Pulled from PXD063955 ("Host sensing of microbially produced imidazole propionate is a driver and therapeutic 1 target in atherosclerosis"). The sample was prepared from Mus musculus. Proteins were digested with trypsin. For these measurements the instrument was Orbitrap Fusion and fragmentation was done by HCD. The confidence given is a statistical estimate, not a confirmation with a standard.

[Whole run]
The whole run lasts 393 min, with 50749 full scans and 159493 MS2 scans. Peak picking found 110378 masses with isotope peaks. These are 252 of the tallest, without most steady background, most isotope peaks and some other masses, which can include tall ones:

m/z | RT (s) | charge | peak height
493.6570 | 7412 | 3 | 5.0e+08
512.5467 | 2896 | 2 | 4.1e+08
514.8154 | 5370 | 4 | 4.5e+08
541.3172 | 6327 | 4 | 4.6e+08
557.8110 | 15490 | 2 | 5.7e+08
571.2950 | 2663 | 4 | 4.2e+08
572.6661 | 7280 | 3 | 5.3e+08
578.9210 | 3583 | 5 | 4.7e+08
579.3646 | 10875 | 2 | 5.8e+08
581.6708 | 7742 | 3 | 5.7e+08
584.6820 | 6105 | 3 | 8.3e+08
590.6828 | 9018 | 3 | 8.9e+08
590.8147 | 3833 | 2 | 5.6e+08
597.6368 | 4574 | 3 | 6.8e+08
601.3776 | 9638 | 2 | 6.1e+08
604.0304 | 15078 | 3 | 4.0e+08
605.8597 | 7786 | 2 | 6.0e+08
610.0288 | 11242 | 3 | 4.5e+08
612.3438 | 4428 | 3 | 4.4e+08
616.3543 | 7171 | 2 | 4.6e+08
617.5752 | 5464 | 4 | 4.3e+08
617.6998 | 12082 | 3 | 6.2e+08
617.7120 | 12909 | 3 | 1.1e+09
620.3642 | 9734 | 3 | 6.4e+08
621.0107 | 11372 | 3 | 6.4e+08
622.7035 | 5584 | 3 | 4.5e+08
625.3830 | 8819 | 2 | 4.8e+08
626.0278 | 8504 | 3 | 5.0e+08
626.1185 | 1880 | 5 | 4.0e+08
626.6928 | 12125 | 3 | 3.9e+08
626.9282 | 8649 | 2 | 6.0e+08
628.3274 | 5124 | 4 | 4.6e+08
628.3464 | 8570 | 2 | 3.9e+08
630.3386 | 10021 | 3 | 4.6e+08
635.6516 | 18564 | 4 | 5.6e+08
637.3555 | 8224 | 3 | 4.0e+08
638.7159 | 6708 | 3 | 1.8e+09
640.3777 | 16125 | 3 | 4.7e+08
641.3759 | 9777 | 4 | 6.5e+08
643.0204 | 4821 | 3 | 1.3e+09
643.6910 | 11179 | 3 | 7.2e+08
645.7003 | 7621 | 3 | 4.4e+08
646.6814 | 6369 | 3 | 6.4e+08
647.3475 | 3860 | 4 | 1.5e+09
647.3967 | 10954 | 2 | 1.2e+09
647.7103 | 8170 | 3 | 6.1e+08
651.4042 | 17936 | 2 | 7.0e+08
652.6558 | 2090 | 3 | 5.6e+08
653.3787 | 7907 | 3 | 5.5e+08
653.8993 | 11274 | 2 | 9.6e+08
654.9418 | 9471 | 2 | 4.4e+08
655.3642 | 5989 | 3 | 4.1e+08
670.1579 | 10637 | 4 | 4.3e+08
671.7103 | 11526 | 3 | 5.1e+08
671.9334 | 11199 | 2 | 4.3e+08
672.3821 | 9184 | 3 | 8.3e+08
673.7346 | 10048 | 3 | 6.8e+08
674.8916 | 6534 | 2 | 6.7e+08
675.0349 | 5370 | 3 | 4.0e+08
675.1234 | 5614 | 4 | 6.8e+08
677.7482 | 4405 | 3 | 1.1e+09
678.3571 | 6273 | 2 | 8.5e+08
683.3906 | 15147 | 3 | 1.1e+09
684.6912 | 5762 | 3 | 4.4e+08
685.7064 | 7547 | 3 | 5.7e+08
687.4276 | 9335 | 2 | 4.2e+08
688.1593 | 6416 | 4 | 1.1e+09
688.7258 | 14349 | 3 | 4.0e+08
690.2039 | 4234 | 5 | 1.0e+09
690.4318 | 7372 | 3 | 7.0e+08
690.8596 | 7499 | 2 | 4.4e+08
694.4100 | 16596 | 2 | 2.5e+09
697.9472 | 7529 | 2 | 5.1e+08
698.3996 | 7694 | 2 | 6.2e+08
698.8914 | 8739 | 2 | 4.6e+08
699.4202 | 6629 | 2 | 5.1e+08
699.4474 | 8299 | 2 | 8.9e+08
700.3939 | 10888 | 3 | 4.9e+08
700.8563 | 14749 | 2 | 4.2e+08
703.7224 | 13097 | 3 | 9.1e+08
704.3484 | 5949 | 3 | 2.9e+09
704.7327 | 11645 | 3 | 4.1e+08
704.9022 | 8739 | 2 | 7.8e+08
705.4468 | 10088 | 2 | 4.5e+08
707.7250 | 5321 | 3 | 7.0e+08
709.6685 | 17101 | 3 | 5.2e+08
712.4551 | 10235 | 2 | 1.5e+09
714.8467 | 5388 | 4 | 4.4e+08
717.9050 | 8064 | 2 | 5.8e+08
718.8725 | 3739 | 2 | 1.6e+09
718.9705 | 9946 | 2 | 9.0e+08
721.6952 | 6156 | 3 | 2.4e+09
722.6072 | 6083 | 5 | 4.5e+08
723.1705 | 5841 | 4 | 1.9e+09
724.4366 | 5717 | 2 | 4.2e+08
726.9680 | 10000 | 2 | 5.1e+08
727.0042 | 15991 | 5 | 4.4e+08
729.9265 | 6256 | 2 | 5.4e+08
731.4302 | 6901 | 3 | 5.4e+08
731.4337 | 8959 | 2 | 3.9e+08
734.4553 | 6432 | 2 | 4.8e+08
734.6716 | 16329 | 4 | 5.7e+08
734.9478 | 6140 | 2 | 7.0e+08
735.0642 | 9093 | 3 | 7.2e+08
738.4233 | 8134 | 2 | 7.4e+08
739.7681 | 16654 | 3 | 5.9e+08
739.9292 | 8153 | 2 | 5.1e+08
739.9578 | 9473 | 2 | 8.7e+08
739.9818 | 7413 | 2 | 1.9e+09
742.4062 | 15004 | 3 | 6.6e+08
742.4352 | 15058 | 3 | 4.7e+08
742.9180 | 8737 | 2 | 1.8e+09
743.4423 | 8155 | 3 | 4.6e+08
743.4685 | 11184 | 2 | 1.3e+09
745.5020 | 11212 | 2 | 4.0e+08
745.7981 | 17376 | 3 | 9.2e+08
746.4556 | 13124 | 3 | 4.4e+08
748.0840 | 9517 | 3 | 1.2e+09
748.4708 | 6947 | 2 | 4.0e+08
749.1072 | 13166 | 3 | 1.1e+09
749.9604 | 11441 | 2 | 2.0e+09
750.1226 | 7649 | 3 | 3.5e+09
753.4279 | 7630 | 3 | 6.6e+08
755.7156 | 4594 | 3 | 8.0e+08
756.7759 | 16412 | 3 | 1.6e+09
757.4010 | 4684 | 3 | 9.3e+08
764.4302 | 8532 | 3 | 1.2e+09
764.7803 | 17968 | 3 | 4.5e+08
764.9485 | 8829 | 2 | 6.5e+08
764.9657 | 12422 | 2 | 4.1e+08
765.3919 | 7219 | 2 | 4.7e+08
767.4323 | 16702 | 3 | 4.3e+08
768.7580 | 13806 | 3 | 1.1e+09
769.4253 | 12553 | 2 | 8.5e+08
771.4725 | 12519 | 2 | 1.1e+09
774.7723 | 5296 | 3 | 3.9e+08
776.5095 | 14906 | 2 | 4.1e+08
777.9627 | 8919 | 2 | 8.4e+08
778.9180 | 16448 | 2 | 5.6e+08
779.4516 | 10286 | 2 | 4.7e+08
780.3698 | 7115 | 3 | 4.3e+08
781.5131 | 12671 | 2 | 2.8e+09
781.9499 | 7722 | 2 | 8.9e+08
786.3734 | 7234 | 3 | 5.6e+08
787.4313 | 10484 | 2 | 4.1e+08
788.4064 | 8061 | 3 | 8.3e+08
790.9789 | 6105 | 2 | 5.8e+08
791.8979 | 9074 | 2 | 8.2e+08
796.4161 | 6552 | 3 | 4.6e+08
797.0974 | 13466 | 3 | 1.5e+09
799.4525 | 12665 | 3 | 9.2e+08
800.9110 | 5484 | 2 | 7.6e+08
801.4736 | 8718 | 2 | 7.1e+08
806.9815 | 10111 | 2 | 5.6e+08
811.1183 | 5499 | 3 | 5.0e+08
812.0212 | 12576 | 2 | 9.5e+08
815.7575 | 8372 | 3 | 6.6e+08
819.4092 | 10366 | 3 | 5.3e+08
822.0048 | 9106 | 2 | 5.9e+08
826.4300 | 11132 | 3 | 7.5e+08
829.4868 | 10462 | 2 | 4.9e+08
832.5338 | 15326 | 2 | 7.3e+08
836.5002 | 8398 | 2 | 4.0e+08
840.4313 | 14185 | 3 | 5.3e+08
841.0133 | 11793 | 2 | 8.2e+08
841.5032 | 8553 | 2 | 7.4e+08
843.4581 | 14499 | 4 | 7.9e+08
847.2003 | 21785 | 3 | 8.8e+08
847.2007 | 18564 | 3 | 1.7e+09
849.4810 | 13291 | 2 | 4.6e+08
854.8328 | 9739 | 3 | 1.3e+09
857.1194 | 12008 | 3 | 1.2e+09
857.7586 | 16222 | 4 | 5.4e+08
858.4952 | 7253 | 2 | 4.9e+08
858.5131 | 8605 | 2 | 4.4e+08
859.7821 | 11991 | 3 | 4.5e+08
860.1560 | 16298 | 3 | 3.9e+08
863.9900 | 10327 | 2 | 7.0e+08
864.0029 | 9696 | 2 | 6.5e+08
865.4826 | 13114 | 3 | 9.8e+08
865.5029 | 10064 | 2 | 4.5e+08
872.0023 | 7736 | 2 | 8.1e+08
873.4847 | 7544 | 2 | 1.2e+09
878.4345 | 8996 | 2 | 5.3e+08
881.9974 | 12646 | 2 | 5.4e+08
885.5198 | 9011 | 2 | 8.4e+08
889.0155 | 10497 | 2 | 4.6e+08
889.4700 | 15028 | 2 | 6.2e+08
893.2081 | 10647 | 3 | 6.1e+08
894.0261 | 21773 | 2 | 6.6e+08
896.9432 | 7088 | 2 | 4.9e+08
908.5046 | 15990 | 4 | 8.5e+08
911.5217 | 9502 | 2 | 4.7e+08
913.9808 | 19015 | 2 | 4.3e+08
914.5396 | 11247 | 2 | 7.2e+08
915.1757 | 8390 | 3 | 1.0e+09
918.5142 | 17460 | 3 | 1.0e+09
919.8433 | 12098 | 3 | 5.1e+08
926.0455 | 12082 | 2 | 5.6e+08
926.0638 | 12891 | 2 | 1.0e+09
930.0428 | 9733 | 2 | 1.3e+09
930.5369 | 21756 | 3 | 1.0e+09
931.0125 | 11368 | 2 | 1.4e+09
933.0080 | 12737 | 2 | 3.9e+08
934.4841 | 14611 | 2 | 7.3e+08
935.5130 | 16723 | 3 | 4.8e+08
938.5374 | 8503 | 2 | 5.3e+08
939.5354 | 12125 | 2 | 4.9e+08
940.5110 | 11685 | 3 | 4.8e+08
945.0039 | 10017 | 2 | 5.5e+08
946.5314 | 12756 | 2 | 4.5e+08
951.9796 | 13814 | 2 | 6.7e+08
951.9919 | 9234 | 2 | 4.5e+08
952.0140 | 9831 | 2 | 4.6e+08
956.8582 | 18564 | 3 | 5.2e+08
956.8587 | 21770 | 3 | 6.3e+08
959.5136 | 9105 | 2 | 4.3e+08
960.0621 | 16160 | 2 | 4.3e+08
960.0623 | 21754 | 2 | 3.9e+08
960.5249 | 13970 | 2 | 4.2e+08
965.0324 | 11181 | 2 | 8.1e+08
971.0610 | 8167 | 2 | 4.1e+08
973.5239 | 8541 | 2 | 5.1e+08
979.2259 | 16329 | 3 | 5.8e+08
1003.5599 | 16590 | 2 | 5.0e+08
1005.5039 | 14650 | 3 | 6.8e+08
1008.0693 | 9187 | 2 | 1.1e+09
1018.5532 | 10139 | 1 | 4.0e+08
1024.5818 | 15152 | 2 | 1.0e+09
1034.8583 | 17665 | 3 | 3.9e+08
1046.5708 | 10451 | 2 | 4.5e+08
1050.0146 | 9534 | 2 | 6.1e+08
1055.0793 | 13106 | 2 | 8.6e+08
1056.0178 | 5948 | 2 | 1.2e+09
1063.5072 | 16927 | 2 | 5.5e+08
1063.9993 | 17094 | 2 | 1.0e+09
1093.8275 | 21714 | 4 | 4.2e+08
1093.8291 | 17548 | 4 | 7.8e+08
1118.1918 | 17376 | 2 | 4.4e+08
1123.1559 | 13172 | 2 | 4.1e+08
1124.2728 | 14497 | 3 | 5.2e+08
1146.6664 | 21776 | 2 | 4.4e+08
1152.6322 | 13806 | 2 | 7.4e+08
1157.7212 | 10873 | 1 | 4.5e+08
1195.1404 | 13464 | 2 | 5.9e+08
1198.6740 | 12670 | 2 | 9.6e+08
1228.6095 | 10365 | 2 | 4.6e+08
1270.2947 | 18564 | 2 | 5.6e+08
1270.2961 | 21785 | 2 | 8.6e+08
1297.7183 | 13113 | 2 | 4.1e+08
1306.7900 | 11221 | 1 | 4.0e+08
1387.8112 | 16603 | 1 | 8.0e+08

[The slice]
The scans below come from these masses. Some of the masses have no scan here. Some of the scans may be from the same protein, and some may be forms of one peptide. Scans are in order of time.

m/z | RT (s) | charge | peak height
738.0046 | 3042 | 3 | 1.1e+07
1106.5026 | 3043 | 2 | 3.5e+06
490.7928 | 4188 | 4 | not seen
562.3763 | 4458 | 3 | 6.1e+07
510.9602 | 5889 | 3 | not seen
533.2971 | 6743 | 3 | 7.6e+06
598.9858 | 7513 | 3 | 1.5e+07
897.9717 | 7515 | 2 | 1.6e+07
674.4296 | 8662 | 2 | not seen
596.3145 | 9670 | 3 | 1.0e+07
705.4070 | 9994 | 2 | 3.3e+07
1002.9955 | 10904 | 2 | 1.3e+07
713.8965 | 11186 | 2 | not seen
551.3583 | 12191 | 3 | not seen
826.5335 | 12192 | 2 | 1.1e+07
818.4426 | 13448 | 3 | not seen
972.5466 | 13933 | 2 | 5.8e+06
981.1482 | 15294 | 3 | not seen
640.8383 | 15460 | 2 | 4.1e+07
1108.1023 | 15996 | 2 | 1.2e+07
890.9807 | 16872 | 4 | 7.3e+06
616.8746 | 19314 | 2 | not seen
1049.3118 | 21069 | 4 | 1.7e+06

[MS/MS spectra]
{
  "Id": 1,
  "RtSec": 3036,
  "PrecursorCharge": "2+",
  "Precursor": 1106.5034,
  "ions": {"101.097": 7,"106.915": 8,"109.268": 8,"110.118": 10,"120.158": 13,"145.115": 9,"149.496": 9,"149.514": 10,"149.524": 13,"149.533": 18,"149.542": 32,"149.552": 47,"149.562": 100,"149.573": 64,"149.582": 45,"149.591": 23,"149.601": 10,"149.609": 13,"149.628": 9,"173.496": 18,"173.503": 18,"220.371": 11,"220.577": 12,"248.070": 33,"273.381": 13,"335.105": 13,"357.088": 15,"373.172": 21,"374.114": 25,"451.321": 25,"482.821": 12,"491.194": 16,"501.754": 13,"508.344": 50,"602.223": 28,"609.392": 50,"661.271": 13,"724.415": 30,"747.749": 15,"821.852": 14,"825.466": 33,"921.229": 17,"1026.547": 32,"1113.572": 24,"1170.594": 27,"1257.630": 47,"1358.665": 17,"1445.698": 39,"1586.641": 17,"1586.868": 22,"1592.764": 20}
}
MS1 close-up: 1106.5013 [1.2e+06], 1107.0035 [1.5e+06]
Fragment assignments:
248.070,b2
335.105,b3
373.172,internal SGVE
374.114,b4-18
451.321,y1
491.194,b5
508.344,y2
602.223,b6-18
609.392,y3
724.415,y4
825.466,y5
1026.547,y7
1113.572,y8
1170.594,y9
1257.630,y10
1358.665,y11
1445.698,y12
1592.764,y13
Candidate sequences:
1. SC(+57.02)SGVEFSTSGSSNTDTGK(+304.21) - 99%
Protein: Non-selective voltage-gated ion channel VDAC2 (Vdac2, Q60930)

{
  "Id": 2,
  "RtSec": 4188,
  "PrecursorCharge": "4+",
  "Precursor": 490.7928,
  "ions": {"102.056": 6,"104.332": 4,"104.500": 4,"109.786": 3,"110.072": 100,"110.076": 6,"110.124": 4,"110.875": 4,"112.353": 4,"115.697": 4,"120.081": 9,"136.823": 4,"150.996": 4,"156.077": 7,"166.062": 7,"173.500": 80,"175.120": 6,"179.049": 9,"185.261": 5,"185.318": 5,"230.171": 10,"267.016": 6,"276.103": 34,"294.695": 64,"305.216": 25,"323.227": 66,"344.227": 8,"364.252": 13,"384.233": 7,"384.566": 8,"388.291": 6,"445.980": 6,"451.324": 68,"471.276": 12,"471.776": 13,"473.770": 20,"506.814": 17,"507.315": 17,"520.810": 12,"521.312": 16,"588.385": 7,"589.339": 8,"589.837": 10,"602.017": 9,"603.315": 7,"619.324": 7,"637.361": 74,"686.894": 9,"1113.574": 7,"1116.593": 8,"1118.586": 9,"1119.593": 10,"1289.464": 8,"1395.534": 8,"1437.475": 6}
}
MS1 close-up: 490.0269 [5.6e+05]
Fragment assignments:
102.056,E immonium
110.072,H immonium
294.695,y2^2
305.216,cleaved tag
344.227,y3^2
451.324,y1
473.770,b5^2
588.385,y2
637.361,b8^2
686.894,b9^2
Candidate sequences:
1. (+304.21)-LRNEEVIDVHK(+304.21) - 40%
Protein: Nucleolar MIF4G domain-containing protein 1 (Nom1, Q3UFM5), if the peptide is right

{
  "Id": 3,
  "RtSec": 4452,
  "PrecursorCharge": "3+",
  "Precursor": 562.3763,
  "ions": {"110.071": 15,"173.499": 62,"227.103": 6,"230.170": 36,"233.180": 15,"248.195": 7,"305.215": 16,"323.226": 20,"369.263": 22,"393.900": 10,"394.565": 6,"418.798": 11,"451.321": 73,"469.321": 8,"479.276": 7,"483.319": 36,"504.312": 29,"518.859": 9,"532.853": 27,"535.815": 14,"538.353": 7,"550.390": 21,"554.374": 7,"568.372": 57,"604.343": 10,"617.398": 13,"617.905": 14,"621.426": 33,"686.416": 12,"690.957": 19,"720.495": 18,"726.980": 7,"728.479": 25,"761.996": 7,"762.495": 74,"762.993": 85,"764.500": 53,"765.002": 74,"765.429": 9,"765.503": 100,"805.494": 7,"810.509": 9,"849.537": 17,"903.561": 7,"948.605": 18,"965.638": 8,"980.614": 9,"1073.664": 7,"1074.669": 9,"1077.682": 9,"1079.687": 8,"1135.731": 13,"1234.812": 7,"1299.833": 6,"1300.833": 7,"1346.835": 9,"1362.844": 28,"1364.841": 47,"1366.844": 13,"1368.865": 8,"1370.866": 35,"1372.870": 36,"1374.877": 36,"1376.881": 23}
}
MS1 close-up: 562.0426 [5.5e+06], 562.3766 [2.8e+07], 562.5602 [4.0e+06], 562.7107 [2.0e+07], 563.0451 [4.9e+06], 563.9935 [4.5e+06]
Fragment assignments:
305.215,cleaved tag
369.263,b1^2
418.798,b2^2
451.321,y1
483.319,b3^2
532.853,b4^2
550.390,y2
568.372,b5^2
617.905,b6^2
621.426,y3
720.495,y4
849.537,y5
948.605,y6
965.638,b3
1135.731,b5
1234.812,b6
Candidate sequences:
1. (+304.21)-K(+304.21)VEVAVK(+304.21) - 99%
Protein: Acetoacetyl-CoA synthetase (Aacs, Q9D2R0)

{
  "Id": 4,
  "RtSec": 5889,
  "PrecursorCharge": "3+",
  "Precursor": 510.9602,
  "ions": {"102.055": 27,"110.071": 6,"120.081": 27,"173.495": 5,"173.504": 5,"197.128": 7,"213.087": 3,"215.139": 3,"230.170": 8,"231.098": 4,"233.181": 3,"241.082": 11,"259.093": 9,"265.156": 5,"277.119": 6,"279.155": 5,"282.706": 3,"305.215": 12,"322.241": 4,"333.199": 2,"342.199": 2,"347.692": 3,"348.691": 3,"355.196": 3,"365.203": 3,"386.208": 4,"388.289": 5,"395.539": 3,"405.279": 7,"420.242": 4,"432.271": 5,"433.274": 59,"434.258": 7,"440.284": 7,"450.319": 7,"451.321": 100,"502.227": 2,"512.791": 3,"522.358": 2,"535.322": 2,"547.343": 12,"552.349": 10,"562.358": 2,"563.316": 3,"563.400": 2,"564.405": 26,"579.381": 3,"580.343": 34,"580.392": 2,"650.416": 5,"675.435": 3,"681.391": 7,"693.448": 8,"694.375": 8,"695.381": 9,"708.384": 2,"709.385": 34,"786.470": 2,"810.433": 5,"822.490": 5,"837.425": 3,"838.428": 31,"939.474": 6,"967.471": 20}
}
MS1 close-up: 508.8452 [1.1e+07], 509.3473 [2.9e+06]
Fragment assignments:
102.055,E immonium
120.081,F immonium
231.098,internal EE-28
241.082,internal EE-18
259.093,internal EE
277.119,internal FE
282.706,y2^2
305.215,cleaved tag
434.258,b1
451.321,y1
564.405,y2
675.435,y3-18
681.391,a3
693.448,y3
709.385,b3
810.433,a4
822.490,y4
838.428,b4
939.474,a5
967.471,b5
Candidate sequences:
1. (+304.21)-EQFEELK(+304.21) - 95%
Protein: Rabenosyn-5 (Rbsn, Q80Y56)

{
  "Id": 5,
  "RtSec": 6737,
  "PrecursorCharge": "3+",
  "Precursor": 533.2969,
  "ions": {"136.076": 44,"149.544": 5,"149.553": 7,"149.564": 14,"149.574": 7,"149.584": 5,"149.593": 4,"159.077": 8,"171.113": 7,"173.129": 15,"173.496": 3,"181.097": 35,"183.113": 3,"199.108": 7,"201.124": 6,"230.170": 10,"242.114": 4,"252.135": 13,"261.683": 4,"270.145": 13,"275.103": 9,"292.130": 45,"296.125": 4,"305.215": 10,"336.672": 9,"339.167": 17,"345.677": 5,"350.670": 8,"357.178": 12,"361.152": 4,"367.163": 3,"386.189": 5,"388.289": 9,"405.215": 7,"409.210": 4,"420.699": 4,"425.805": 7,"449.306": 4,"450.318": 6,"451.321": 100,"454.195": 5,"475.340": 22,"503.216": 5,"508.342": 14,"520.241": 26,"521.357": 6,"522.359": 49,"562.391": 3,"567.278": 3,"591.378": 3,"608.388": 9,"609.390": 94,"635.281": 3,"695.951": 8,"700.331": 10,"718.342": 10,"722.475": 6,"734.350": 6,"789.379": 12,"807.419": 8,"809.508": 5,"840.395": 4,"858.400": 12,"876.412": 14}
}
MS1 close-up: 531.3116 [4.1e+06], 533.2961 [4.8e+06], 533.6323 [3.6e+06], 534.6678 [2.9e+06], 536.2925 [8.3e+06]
Fragment assignments:
136.076,Y immonium
159.077,internal AS
171.113,internal PT-28
173.129,internal SI-28
181.097,internal PT-18
183.113,internal SI-18
199.108,internal PT
201.124,internal SI
252.135,internal PTA-18
261.683,y2^2
270.145,internal PTA
275.103,b2-17
292.130,b2
305.215,cleaved tag
357.178,internal QLD
405.215,b3
451.321,y1
503.216,b4-17
520.241,b4
522.359,y2
591.378,y3-18
609.390,y3
700.331,b6-18
718.342,b6
722.475,y4
789.379,b7
809.508,y5
858.400,b8-18
876.412,b8
Candidate sequences:
1. YQLDPTASISAK(+304.21) - 99%
Protein: Non-selective voltage-gated ion channel VDAC2 (Vdac2, Q60930)

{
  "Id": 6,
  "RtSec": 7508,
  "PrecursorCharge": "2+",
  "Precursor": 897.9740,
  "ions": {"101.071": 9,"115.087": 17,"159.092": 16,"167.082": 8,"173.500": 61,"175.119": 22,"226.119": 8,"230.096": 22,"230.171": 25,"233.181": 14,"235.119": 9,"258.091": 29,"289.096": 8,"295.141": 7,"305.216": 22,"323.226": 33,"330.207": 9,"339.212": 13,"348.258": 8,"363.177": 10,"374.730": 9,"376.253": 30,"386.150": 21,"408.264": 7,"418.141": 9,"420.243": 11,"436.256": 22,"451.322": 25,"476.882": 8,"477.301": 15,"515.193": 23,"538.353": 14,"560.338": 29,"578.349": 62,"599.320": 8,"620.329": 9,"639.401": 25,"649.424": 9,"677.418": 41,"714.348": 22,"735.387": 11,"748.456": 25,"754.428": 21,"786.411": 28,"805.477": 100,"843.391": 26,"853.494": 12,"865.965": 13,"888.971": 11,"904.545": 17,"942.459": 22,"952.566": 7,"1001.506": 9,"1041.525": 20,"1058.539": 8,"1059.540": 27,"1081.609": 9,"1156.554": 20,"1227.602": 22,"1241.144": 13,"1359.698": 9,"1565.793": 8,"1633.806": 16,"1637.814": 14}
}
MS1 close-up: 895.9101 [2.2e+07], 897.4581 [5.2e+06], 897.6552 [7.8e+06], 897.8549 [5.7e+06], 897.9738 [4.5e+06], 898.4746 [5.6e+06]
Fragment assignments:
305.216,cleaved tag
408.264,a1
436.256,b1
451.322,y1
538.353,y2
599.320,b2
639.401,y3
714.348,b3
754.428,y4
843.391,b4
853.494,y5
888.971,precursor-18^2
942.459,b5
952.566,y6
1041.525,b6
1081.609,y7
1156.554,b7
1359.698,y9
Candidate sequences:
1. (+304.21)-MYDEVVDTSK(+304.21) - 99%
Protein: Acetoacetyl-CoA synthetase (Aacs, Q9D2R0)

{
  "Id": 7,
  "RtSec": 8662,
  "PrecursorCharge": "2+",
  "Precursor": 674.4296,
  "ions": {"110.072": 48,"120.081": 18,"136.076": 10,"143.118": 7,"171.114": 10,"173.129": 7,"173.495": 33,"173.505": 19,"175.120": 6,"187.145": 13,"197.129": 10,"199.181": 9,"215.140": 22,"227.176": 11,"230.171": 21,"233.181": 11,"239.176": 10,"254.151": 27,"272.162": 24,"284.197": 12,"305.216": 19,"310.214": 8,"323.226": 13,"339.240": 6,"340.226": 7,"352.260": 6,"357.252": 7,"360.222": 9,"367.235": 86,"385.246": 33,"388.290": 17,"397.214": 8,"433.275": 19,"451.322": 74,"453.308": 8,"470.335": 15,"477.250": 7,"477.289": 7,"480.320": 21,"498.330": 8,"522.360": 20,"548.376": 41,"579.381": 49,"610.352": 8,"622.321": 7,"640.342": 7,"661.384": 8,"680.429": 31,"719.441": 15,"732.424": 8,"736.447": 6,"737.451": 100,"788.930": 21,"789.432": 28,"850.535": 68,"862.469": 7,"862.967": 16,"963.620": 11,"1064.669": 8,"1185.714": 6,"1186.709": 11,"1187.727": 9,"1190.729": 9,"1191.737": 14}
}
Fragment assignments:
143.118,a2
171.114,b2
187.145,internal IT-28
197.129,internal IT-18
199.181,internal IL-28
215.140,internal IT
227.176,internal IL
254.151,internal GIT-18
272.162,internal GIT
284.197,b3
305.216,cleaved tag
357.252,a4
360.222,y5-18^2
367.235,b4-18
385.246,b4
451.322,y1
470.335,a5
480.320,b5-18
498.330,b5
522.360,y2
579.381,y3
680.429,y4
719.441,y5-18
737.451,y5
850.535,y6
963.620,y7
1064.669,y8
Candidate sequences:
1. IGITILGTGAK(+304.21) - 99%
Protein: Acetoacetyl-CoA synthetase (Aacs, Q9D2R0)

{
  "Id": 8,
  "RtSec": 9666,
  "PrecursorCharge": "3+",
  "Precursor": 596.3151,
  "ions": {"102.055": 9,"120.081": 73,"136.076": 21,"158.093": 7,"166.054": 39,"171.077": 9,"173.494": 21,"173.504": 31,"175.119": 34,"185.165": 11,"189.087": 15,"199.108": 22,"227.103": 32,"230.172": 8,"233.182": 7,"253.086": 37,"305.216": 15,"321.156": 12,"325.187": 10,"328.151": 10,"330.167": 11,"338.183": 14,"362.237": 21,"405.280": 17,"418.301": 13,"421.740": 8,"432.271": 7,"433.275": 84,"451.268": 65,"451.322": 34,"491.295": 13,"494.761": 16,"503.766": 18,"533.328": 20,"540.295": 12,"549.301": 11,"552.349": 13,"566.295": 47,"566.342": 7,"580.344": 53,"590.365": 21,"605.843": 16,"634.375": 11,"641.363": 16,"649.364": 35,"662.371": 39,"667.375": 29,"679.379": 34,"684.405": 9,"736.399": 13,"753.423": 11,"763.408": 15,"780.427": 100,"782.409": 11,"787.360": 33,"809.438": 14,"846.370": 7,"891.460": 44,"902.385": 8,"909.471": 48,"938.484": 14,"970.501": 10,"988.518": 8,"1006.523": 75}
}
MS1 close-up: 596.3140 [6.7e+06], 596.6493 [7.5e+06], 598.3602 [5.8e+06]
Fragment assignments:
102.055,E immonium
120.081,F immonium
136.076,Y immonium
158.093,y1-17
175.119,y1
199.108,internal PE-28
227.103,internal PE
305.216,cleaved tag
321.156,y2-17
328.151,internal PET
330.167,internal TLD
338.183,y2
362.237,b1
405.280,a2
433.275,b2
451.268,y3
494.761,y8-18^2
503.766,y8^2
552.349,a3
566.295,y4
580.344,b3
649.364,b4-18
667.375,b4
679.379,y5
763.408,b5-18
780.427,y6
891.460,y7-18
909.471,y7
988.518,y8-18
1006.523,y8
Candidate sequences:
1. (+304.21)-GAFSNPETLDLYR - 99%
Protein: Acetoacetyl-CoA synthetase (Aacs, Q9D2R0)

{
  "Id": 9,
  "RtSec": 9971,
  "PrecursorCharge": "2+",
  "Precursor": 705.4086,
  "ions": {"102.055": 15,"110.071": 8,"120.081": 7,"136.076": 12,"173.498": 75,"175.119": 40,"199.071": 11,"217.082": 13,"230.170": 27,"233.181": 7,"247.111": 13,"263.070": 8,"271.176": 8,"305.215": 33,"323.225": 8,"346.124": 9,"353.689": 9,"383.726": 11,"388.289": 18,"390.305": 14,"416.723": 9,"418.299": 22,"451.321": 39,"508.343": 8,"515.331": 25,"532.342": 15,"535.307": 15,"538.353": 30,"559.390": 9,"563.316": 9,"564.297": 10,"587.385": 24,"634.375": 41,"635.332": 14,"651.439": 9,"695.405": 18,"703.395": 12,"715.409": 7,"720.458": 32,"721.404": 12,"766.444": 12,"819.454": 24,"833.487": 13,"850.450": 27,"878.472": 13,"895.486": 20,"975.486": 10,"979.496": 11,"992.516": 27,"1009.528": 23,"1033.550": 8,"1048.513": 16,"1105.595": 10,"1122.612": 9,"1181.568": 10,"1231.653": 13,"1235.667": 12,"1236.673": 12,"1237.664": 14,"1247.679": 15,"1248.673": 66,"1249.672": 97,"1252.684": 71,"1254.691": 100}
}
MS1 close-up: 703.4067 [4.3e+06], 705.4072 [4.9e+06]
Fragment assignments:
102.055,E immonium
136.076,Y immonium
175.119,y1
271.176,y2-17
305.215,cleaved tag
390.305,a1
418.299,b1
515.331,y4
532.342,b2
695.405,b3
715.409,y6
766.444,b4
878.472,y7
895.486,b5
975.486,y8-17
992.516,y8
1009.528,b6
1105.595,b7-17
1122.612,b7
Candidate sequences:
1. (+304.21)-LNYAENLLR - 99%
Protein: Acetoacetyl-CoA synthetase (Aacs, Q9D2R0)

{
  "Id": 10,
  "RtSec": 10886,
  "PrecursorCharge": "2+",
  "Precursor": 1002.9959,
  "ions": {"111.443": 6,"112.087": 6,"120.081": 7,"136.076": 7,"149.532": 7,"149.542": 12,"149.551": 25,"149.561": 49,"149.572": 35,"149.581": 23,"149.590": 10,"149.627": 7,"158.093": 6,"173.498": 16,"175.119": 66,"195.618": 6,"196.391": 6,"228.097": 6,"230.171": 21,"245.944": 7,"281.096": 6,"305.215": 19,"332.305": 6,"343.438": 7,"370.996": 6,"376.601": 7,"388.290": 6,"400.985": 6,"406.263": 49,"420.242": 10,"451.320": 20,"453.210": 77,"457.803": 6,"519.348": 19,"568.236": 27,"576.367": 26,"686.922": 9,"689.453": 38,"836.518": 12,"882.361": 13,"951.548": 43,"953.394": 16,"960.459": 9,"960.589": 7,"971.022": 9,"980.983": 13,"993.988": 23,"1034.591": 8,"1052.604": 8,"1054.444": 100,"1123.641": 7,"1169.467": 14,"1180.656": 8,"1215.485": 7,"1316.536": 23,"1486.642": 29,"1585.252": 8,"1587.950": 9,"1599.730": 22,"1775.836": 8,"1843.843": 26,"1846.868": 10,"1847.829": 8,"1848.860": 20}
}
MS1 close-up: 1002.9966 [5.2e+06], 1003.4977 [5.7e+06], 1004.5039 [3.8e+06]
Fragment assignments: no assignments
Candidate sequences: unidentified

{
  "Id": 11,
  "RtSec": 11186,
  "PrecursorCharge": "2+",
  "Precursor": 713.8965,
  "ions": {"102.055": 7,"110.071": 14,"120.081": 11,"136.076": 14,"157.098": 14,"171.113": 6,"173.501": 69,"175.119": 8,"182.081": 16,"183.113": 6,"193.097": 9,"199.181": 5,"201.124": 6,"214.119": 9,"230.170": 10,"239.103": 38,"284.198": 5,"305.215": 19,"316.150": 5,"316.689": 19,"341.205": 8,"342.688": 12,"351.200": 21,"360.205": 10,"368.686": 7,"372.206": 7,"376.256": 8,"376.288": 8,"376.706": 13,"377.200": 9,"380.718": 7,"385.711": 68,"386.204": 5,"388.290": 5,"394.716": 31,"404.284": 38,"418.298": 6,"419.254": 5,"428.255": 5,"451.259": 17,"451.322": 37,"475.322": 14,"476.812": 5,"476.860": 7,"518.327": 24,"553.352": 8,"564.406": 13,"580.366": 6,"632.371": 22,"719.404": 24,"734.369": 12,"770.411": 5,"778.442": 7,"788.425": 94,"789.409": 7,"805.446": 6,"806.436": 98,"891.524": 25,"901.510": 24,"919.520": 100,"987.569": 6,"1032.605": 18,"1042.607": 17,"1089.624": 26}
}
Fragment assignments:
136.076,Y immonium
157.098,internal GV
171.113,internal IG
182.081,y1
183.113,internal SL-18
201.124,internal SL
214.119,internal GVG
239.103,y2
284.198,internal LIG
305.215,cleaved tag
376.288,a1
404.284,b1
518.327,b2
632.371,b3
719.404,b4
778.442,a5
788.425,b5-18
789.409,b5-17
806.436,b5
891.524,a6
901.510,b6-18
919.520,b6
1032.605,b7
1089.624,b8
Candidate sequences:
1. (+304.21)-VNNSSLIGVGY - 99%
Protein: Non-selective voltage-gated ion channel VDAC2 (Vdac2, Q60930)

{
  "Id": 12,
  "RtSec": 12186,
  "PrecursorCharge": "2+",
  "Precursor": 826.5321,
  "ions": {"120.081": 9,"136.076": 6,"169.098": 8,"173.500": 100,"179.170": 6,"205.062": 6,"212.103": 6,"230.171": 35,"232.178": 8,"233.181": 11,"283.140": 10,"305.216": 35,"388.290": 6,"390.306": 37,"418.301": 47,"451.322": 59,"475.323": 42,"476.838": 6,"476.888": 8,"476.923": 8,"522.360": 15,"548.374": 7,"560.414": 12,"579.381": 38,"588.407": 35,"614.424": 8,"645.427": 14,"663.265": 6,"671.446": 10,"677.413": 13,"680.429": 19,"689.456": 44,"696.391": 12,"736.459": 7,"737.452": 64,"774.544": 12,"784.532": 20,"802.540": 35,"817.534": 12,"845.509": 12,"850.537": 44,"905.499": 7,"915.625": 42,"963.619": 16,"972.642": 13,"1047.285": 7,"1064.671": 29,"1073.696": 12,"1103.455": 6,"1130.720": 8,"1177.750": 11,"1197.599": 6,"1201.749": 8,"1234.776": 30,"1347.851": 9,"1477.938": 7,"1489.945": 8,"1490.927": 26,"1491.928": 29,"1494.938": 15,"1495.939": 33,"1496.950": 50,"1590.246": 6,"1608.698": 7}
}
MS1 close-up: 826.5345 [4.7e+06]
Compared with scan 7, the neutral mass is about 304.20 Da heavier. Recurring here: that scan's y1, y2, y3, y4, y5, y6, y7 and y8. Shifted by that mass: scan 7's b2 to 475.323, b3 to 588.407, b4 to 689.456, b5 to 802.540.
Fragment assignments:
305.216,cleaved tag
390.306,a1
418.301,b1
451.322,y1
475.323,b2
522.360,y2
560.414,a3
579.381,y3
588.407,b3
671.446,b4-18
680.429,y4
689.456,b4
737.452,y5
774.544,a5
784.532,b5-18
802.540,b5
817.534,precursor-18^2
850.537,y6
915.625,b6
963.619,y7
972.642,b7
1064.671,y8
1073.696,b8
1130.720,b9
1177.750,y9
1201.749,b10
1234.776,y10
Candidate sequences:
1. (+304.21)-IGITILGTGAK(+304.21) - 99%
Protein: Acetoacetyl-CoA synthetase (Aacs, Q9D2R0)

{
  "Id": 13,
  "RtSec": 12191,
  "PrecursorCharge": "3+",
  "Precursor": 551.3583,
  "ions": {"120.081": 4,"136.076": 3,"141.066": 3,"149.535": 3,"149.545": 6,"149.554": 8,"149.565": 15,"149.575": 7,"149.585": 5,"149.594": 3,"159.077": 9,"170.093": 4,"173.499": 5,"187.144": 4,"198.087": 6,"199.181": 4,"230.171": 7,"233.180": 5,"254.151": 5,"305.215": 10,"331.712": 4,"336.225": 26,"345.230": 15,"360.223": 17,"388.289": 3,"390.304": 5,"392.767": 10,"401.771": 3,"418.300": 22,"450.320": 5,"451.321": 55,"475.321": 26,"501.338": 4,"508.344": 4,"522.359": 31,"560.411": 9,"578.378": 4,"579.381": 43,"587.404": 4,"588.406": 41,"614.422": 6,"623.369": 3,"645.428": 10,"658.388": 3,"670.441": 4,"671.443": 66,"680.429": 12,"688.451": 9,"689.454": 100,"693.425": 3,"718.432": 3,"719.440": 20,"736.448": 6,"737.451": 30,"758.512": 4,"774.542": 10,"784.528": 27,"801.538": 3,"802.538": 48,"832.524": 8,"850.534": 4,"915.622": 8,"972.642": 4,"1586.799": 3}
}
The same neutral mass as scan 12, in a different charge state and at about the same time. Shared peaks include that scan's b6, b7, y1, y2, y3, y4, y5 and y6.
Fragment assignments:
141.066,internal GT-18
159.077,internal GT
305.215,cleaved tag
331.712,y4-18^2
360.223,y5-18^2
390.304,a1
418.300,b1
451.321,y1
475.321,b2
522.359,y2
560.411,a3
579.381,y3
588.406,b3
671.443,b4-18
680.429,y4
689.454,b4
719.440,y5-18
737.451,y5
774.542,a5
784.528,b5-18
802.538,b5
832.524,y6-18
850.534,y6
915.622,b6
972.642,b7
Candidate sequences:
1. (+304.21)-IGITILGTGAK(+304.21) - 99%
Protein: Acetoacetyl-CoA synthetase (Aacs, Q9D2R0)

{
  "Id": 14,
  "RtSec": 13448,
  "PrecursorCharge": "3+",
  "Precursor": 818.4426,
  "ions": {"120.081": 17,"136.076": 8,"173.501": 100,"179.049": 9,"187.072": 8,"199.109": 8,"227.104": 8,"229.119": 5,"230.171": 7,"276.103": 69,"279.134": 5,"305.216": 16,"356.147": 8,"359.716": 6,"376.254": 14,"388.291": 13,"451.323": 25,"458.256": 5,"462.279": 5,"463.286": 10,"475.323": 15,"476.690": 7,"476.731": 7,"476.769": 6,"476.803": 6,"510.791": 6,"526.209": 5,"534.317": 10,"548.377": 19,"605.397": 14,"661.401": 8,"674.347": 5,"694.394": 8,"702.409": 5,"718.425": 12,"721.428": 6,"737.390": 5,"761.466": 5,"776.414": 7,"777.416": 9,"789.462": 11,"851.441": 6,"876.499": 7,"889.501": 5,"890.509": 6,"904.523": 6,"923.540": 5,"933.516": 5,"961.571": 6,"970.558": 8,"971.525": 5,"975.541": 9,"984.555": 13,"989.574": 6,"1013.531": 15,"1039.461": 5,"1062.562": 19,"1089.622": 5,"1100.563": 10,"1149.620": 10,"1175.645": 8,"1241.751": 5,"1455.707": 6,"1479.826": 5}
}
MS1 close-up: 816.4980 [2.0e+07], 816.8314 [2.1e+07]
Fragment assignments:
179.049,y1
276.103,y2
305.216,cleaved tag
376.254,b1
475.323,b2
661.401,b3
694.394,internal C(+57.02)TK(+304.21)
718.425,b4
761.466,a5
789.462,b5
876.499,b6
933.516,b7
975.541,b13-18^2
984.555,b13^2
1062.562,b8
1089.622,b15^2
1175.645,b9
Candidate sequences:
1. (+304.21)-AVWGASGELVC(+57.02)TK(+304.21)PIPC(+57.02) - 99%
Protein: Acetoacetyl-CoA synthetase (Aacs, Q9D2R0)

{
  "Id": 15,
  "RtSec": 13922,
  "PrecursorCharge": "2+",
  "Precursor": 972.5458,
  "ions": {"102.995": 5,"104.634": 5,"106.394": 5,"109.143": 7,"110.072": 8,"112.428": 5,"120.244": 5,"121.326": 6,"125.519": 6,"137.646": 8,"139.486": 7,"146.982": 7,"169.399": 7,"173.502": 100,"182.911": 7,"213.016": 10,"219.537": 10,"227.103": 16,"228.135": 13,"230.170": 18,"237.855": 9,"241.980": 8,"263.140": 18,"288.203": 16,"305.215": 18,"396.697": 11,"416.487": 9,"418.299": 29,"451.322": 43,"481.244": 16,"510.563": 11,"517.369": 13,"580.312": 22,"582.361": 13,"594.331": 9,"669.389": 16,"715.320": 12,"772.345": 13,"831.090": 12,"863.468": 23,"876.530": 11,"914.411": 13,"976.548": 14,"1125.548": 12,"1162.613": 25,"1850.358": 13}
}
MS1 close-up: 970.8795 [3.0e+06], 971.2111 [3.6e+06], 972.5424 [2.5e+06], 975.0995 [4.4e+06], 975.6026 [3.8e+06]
Fragment assignments:
305.215,cleaved tag
418.299,b1
451.322,y1
517.369,b2
582.361,y2
669.389,y3
863.468,b5
976.548,b6
1162.613,b8
Candidate sequences:
1. (+304.21)-LVC(+57.02)ADIADISMK(+304.21) - 99%
Protein: Isoform 3 of mRNA cap guanine-N(7) methyltransferase (Rnmt, Q9D0L8-3) (or a close relative)

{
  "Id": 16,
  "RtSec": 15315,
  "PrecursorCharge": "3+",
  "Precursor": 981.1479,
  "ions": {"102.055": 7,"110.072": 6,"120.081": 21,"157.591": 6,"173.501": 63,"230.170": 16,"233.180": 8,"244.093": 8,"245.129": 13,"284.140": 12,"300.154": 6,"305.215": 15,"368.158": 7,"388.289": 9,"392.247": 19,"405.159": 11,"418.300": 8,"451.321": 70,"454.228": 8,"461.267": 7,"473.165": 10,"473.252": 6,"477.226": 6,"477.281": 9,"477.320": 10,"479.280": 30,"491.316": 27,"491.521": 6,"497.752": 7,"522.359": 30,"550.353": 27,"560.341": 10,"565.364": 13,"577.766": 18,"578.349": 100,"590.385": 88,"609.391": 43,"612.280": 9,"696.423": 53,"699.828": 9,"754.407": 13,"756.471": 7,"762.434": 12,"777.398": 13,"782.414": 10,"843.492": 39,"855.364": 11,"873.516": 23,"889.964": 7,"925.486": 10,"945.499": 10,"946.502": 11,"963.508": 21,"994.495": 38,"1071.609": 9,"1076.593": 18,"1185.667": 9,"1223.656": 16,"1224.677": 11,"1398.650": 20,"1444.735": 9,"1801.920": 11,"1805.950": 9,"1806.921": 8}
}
Fragment assignments:
120.081,F immonium
305.215,cleaved tag
392.247,b1
405.159,internal PFC(+57.02)
451.321,y1
473.165,internal NDQD
491.316,b2
497.752,y6^2
565.364,y2
577.766,y7^2
590.385,b3
612.280,internal PWVND
699.828,y9^2
782.414,y4
873.516,b5
994.495,y6
1398.650,y9
1444.735,b10
Candidate sequences:
1. (+304.21)-SVVPWVNDQDVPFC(+57.02)PDC(+57.02)GNK(+304.21) - 90%
Protein: Rabenosyn-5 (Rbsn, Q80Y56)
Probably mixed in: (+304.21)-SSVPSGGSLFGDDEDDDLFSSAK(+304.21), 3+, precursor 980.81. Ions: b2 479.280, y2 522.359, b3 578.349, y3 609.391, y4 696.423, b5 762.434, y5 843.492, b8 963.508, y7 1071.609, b9 1076.593, b10 1223.656

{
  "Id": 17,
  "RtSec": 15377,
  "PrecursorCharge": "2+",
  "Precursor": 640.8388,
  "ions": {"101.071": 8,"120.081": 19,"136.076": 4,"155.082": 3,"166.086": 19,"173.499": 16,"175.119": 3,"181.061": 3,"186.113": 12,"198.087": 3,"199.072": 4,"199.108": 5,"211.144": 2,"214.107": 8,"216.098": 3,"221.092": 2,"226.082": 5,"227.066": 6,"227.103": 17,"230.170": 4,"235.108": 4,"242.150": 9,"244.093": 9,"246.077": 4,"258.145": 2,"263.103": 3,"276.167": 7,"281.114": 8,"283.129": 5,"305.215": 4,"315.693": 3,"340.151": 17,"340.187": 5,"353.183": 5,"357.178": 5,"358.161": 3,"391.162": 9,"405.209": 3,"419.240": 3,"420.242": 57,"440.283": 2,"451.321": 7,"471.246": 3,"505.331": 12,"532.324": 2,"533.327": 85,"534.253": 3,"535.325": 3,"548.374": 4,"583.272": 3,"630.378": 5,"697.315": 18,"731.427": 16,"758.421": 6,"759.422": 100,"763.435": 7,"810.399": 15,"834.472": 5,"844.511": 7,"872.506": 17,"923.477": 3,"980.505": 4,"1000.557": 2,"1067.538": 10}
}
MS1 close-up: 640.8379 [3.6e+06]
Fragment assignments:
101.071,Q immonium
120.081,F immonium
166.086,y1
199.108,internal PE-28
211.144,internal IP
216.098,internal QD-28
227.103,internal PE
242.150,internal LQ
244.093,internal QD
263.103,y2-18
281.114,y2
305.215,cleaved tag
340.187,internal IPE
357.178,internal LQD
391.162,y3-18
420.242,b1
505.331,a2
533.327,b2
583.272,internal PELQD
630.378,b3
731.427,a4
759.422,b4
844.511,a5
872.506,b5
1000.557,b6
Candidate sequences:
1. (+304.21)-DIPELQDF - 99%
Protein: Acetoacetyl-CoA synthetase (Aacs, Q9D2R0)

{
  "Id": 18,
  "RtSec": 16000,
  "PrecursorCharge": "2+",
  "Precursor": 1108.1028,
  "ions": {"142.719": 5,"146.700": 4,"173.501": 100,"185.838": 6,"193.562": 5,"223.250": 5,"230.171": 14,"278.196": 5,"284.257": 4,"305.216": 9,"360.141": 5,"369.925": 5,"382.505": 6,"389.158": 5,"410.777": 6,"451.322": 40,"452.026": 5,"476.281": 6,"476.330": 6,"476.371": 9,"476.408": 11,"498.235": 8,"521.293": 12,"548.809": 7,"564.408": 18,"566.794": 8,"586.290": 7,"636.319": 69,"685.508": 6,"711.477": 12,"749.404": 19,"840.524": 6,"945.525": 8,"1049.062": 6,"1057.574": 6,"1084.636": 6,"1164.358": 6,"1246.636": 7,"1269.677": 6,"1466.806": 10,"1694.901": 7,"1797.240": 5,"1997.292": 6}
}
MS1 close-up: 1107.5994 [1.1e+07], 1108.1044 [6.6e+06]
Fragment assignments:
305.216,cleaved tag
451.322,y1
498.235,internal PVWD
521.293,b2
564.408,y2
636.319,b3
711.477,y3
749.404,b4
840.524,y4
945.525,b6
1246.636,b8
1269.677,y7
Candidate sequences:
1. (+304.21)-TDDIPVWDQEFLK(+304.21) with an M+1 precursor - 90%
Protein: S-phase kinase-associated protein 1 (Skp1, Q9WTX5)

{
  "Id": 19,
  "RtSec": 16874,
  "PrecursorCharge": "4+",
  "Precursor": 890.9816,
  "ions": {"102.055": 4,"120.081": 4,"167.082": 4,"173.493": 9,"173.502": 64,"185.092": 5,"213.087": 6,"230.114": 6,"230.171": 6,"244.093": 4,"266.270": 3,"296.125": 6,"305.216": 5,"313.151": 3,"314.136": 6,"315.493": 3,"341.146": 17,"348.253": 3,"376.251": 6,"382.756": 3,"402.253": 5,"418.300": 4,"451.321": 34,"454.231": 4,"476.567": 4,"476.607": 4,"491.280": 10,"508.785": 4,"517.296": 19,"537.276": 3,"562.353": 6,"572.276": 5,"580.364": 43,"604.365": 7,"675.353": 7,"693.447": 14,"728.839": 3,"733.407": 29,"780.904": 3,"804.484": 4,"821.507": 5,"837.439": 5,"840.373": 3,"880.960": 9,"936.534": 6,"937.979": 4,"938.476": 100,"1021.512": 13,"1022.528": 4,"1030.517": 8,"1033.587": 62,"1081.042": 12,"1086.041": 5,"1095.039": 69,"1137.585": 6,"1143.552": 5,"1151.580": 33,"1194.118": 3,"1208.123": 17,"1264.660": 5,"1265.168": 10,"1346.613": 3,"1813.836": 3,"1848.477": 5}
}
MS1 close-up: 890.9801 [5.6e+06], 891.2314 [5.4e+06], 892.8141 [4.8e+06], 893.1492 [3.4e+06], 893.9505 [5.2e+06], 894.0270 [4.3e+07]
Fragment assignments:
102.055,E immonium
120.081,F immonium
167.082,internal PS-18
185.092,internal PS
213.087,internal DP
244.093,internal DQ
296.125,internal PES-18
305.216,cleaved tag
314.136,internal PES
341.146,internal PDQ
348.253,a1
376.251,b1
402.253,y4-18^2
451.321,y1
454.231,internal LPDQ
491.280,b2
508.785,y6-17^2
517.296,y6^2
562.353,y2-18
580.364,y2
604.365,b3
675.353,b9^2
693.447,y3
733.407,b4
780.904,b11^2
804.484,y4-17
821.507,y4
837.439,b12^2
880.960,b13^2
936.534,y5
938.476,b14^2
1021.512,b16-18^2
1030.517,b16^2
1033.587,y6
1086.041,b17-18^2
1095.039,b17^2
1151.580,b18^2
1208.123,b19^2
1264.660,b20^2
1265.168,b20^2 iso1
Candidate sequences:
1. (+304.21)-ADLEPESFRPNLSDPSELLLPDQIEK(+304.21) - 99%
Protein: Oxidation resistance protein 1 (Oxr1, Q4KMM3)

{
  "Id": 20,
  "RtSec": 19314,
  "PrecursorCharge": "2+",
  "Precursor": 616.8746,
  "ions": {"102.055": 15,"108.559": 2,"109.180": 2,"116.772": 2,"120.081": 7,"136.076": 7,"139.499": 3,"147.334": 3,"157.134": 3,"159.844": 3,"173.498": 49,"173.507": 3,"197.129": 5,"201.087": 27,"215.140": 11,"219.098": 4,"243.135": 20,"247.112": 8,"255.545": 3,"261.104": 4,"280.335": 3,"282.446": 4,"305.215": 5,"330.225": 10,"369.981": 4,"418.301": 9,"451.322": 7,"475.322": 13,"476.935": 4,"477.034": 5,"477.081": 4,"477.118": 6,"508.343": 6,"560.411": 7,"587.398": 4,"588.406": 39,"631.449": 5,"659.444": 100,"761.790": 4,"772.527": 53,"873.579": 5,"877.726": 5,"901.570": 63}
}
Fragment assignments:
102.055,E immonium
201.087,y2-18
215.140,internal LE-28
219.098,y2
243.135,internal LE
305.215,cleaved tag
418.301,b1
475.322,b2
560.411,a3
588.406,b3
631.449,a4
659.444,b4
772.527,b5
873.579,a6
901.570,b6
Candidate sequences:
1. (+304.21)-LGLALELEA - 99%
Protein: Non-selective voltage-gated ion channel VDAC2 (Vdac2, Q60930)

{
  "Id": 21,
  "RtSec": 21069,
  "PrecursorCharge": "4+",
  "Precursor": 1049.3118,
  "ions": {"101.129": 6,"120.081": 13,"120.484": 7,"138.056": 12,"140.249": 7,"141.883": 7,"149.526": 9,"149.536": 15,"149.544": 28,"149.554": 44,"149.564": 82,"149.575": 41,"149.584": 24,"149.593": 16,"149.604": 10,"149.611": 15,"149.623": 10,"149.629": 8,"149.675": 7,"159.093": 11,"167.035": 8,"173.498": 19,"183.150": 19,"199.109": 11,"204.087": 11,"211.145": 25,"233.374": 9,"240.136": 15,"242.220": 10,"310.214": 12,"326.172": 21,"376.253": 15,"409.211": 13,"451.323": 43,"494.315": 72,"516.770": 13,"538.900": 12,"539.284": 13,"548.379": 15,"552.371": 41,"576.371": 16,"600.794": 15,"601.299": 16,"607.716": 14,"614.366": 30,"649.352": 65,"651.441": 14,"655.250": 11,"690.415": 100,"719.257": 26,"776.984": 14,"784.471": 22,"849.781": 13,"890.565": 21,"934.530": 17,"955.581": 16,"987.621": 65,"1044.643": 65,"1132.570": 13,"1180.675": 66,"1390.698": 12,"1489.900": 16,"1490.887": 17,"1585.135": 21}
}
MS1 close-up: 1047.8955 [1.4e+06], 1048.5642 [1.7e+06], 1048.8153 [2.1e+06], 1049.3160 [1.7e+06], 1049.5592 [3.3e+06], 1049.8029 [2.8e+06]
Fragment assignments:
120.081,F immonium
240.136,internal PAA
376.253,b1
451.323,y1
494.315,y7^2
539.284,internal PAAVEA
548.379,a3
552.371,y2
576.371,b3
651.441,y3
690.415,b4
719.257,internal PFDEDD
890.565,y6
934.530,b6
987.621,y7
1044.643,y8
Candidate sequences:
1. (+304.21)-ASLNPFDEDDLSSPTEGAISPAAVEAFLGPPAAVTK(+304.21) with an M+1 precursor - 90%
Protein: Rabenosyn-5 (Rbsn, Q80Y56)

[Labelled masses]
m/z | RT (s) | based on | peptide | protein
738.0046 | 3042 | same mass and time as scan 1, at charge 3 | SC(+57.02)SGVEFSTSGSSNTDTGK(+304.21) | Vdac2
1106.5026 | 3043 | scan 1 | SC(+57.02)SGVEFSTSGSSNTDTGK(+304.21) | Vdac2
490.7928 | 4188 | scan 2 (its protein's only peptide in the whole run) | (+304.21)-LRNEEVIDVHK(+304.21) (only a guess) | Nom1, if the peptide is right (rests on one peptide)
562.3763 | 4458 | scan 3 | (+304.21)-K(+304.21)VEVAVK(+304.21) | Aacs
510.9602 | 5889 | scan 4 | (+304.21)-EQFEELK(+304.21) | Rbsn
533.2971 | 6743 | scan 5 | YQLDPTASISAK(+304.21) | Vdac2
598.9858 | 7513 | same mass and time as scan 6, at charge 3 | (+304.21)-MYDEVVDTSK(+304.21) | Aacs
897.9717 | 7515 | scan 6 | (+304.21)-MYDEVVDTSK(+304.21) | Aacs
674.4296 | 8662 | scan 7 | IGITILGTGAK(+304.21) | Aacs
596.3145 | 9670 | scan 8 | (+304.21)-GAFSNPETLDLYR | Aacs
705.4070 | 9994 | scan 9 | (+304.21)-LNYAENLLR | Aacs
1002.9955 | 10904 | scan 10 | not assigned | -
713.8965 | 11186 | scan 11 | (+304.21)-VNNSSLIGVGY | Vdac2
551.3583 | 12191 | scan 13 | (+304.21)-IGITILGTGAK(+304.21) | Aacs
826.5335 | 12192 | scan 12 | (+304.21)-IGITILGTGAK(+304.21) | Aacs
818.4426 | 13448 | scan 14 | (+304.21)-AVWGASGELVC(+57.02)TK(+304.21)PIPC(+57.02) | Aacs
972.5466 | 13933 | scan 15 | (+304.21)-LVC(+57.02)ADIADISMK(+304.21) | Rnmt (or a close relative)
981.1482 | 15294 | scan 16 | (+304.21)-SVVPWVNDQDVPFC(+57.02)PDC(+57.02)GNK(+304.21) | Rbsn
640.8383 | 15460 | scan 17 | (+304.21)-DIPELQDF | Aacs
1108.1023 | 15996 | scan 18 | (+304.21)-TDDIPVWDQEFLK(+304.21) with an M+1 precursor | Skp1
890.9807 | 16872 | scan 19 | (+304.21)-ADLEPESFRPNLSDPSELLLPDQIEK(+304.21) | Oxr1
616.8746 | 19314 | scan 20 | (+304.21)-LGLALELEA | Vdac2
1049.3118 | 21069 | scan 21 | (+304.21)-ASLNPFDEDDLSSPTEGAISPAAVEAFLGPPAAVTK(+304.21) with an M+1 precursor | Rbsn

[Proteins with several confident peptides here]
- Scans 1, 5, 11 and 20: 4 peptides of Non-selective voltage-gated ion channel VDAC2 (Vdac2, Q60930). These scans cover residues 47-65, 237-259 and 287-295 of its 295 residues.
- Scans 3, 6, 7, 8, 9, 12, 13, 14 and 17: 7 peptides of Acetoacetyl-CoA synthetase (Aacs, Q9D2R0). These scans cover residues 76-85, 99-107, 373-383, 477-493, 634-640 and 652-672 of its 672 residues.
- Scans 4, 16 and 21: 3 peptides of Rabenosyn-5 (Rbsn, Q80Y56). These scans cover residues 149-168, 379-385 and 623-658 of its 783 residues.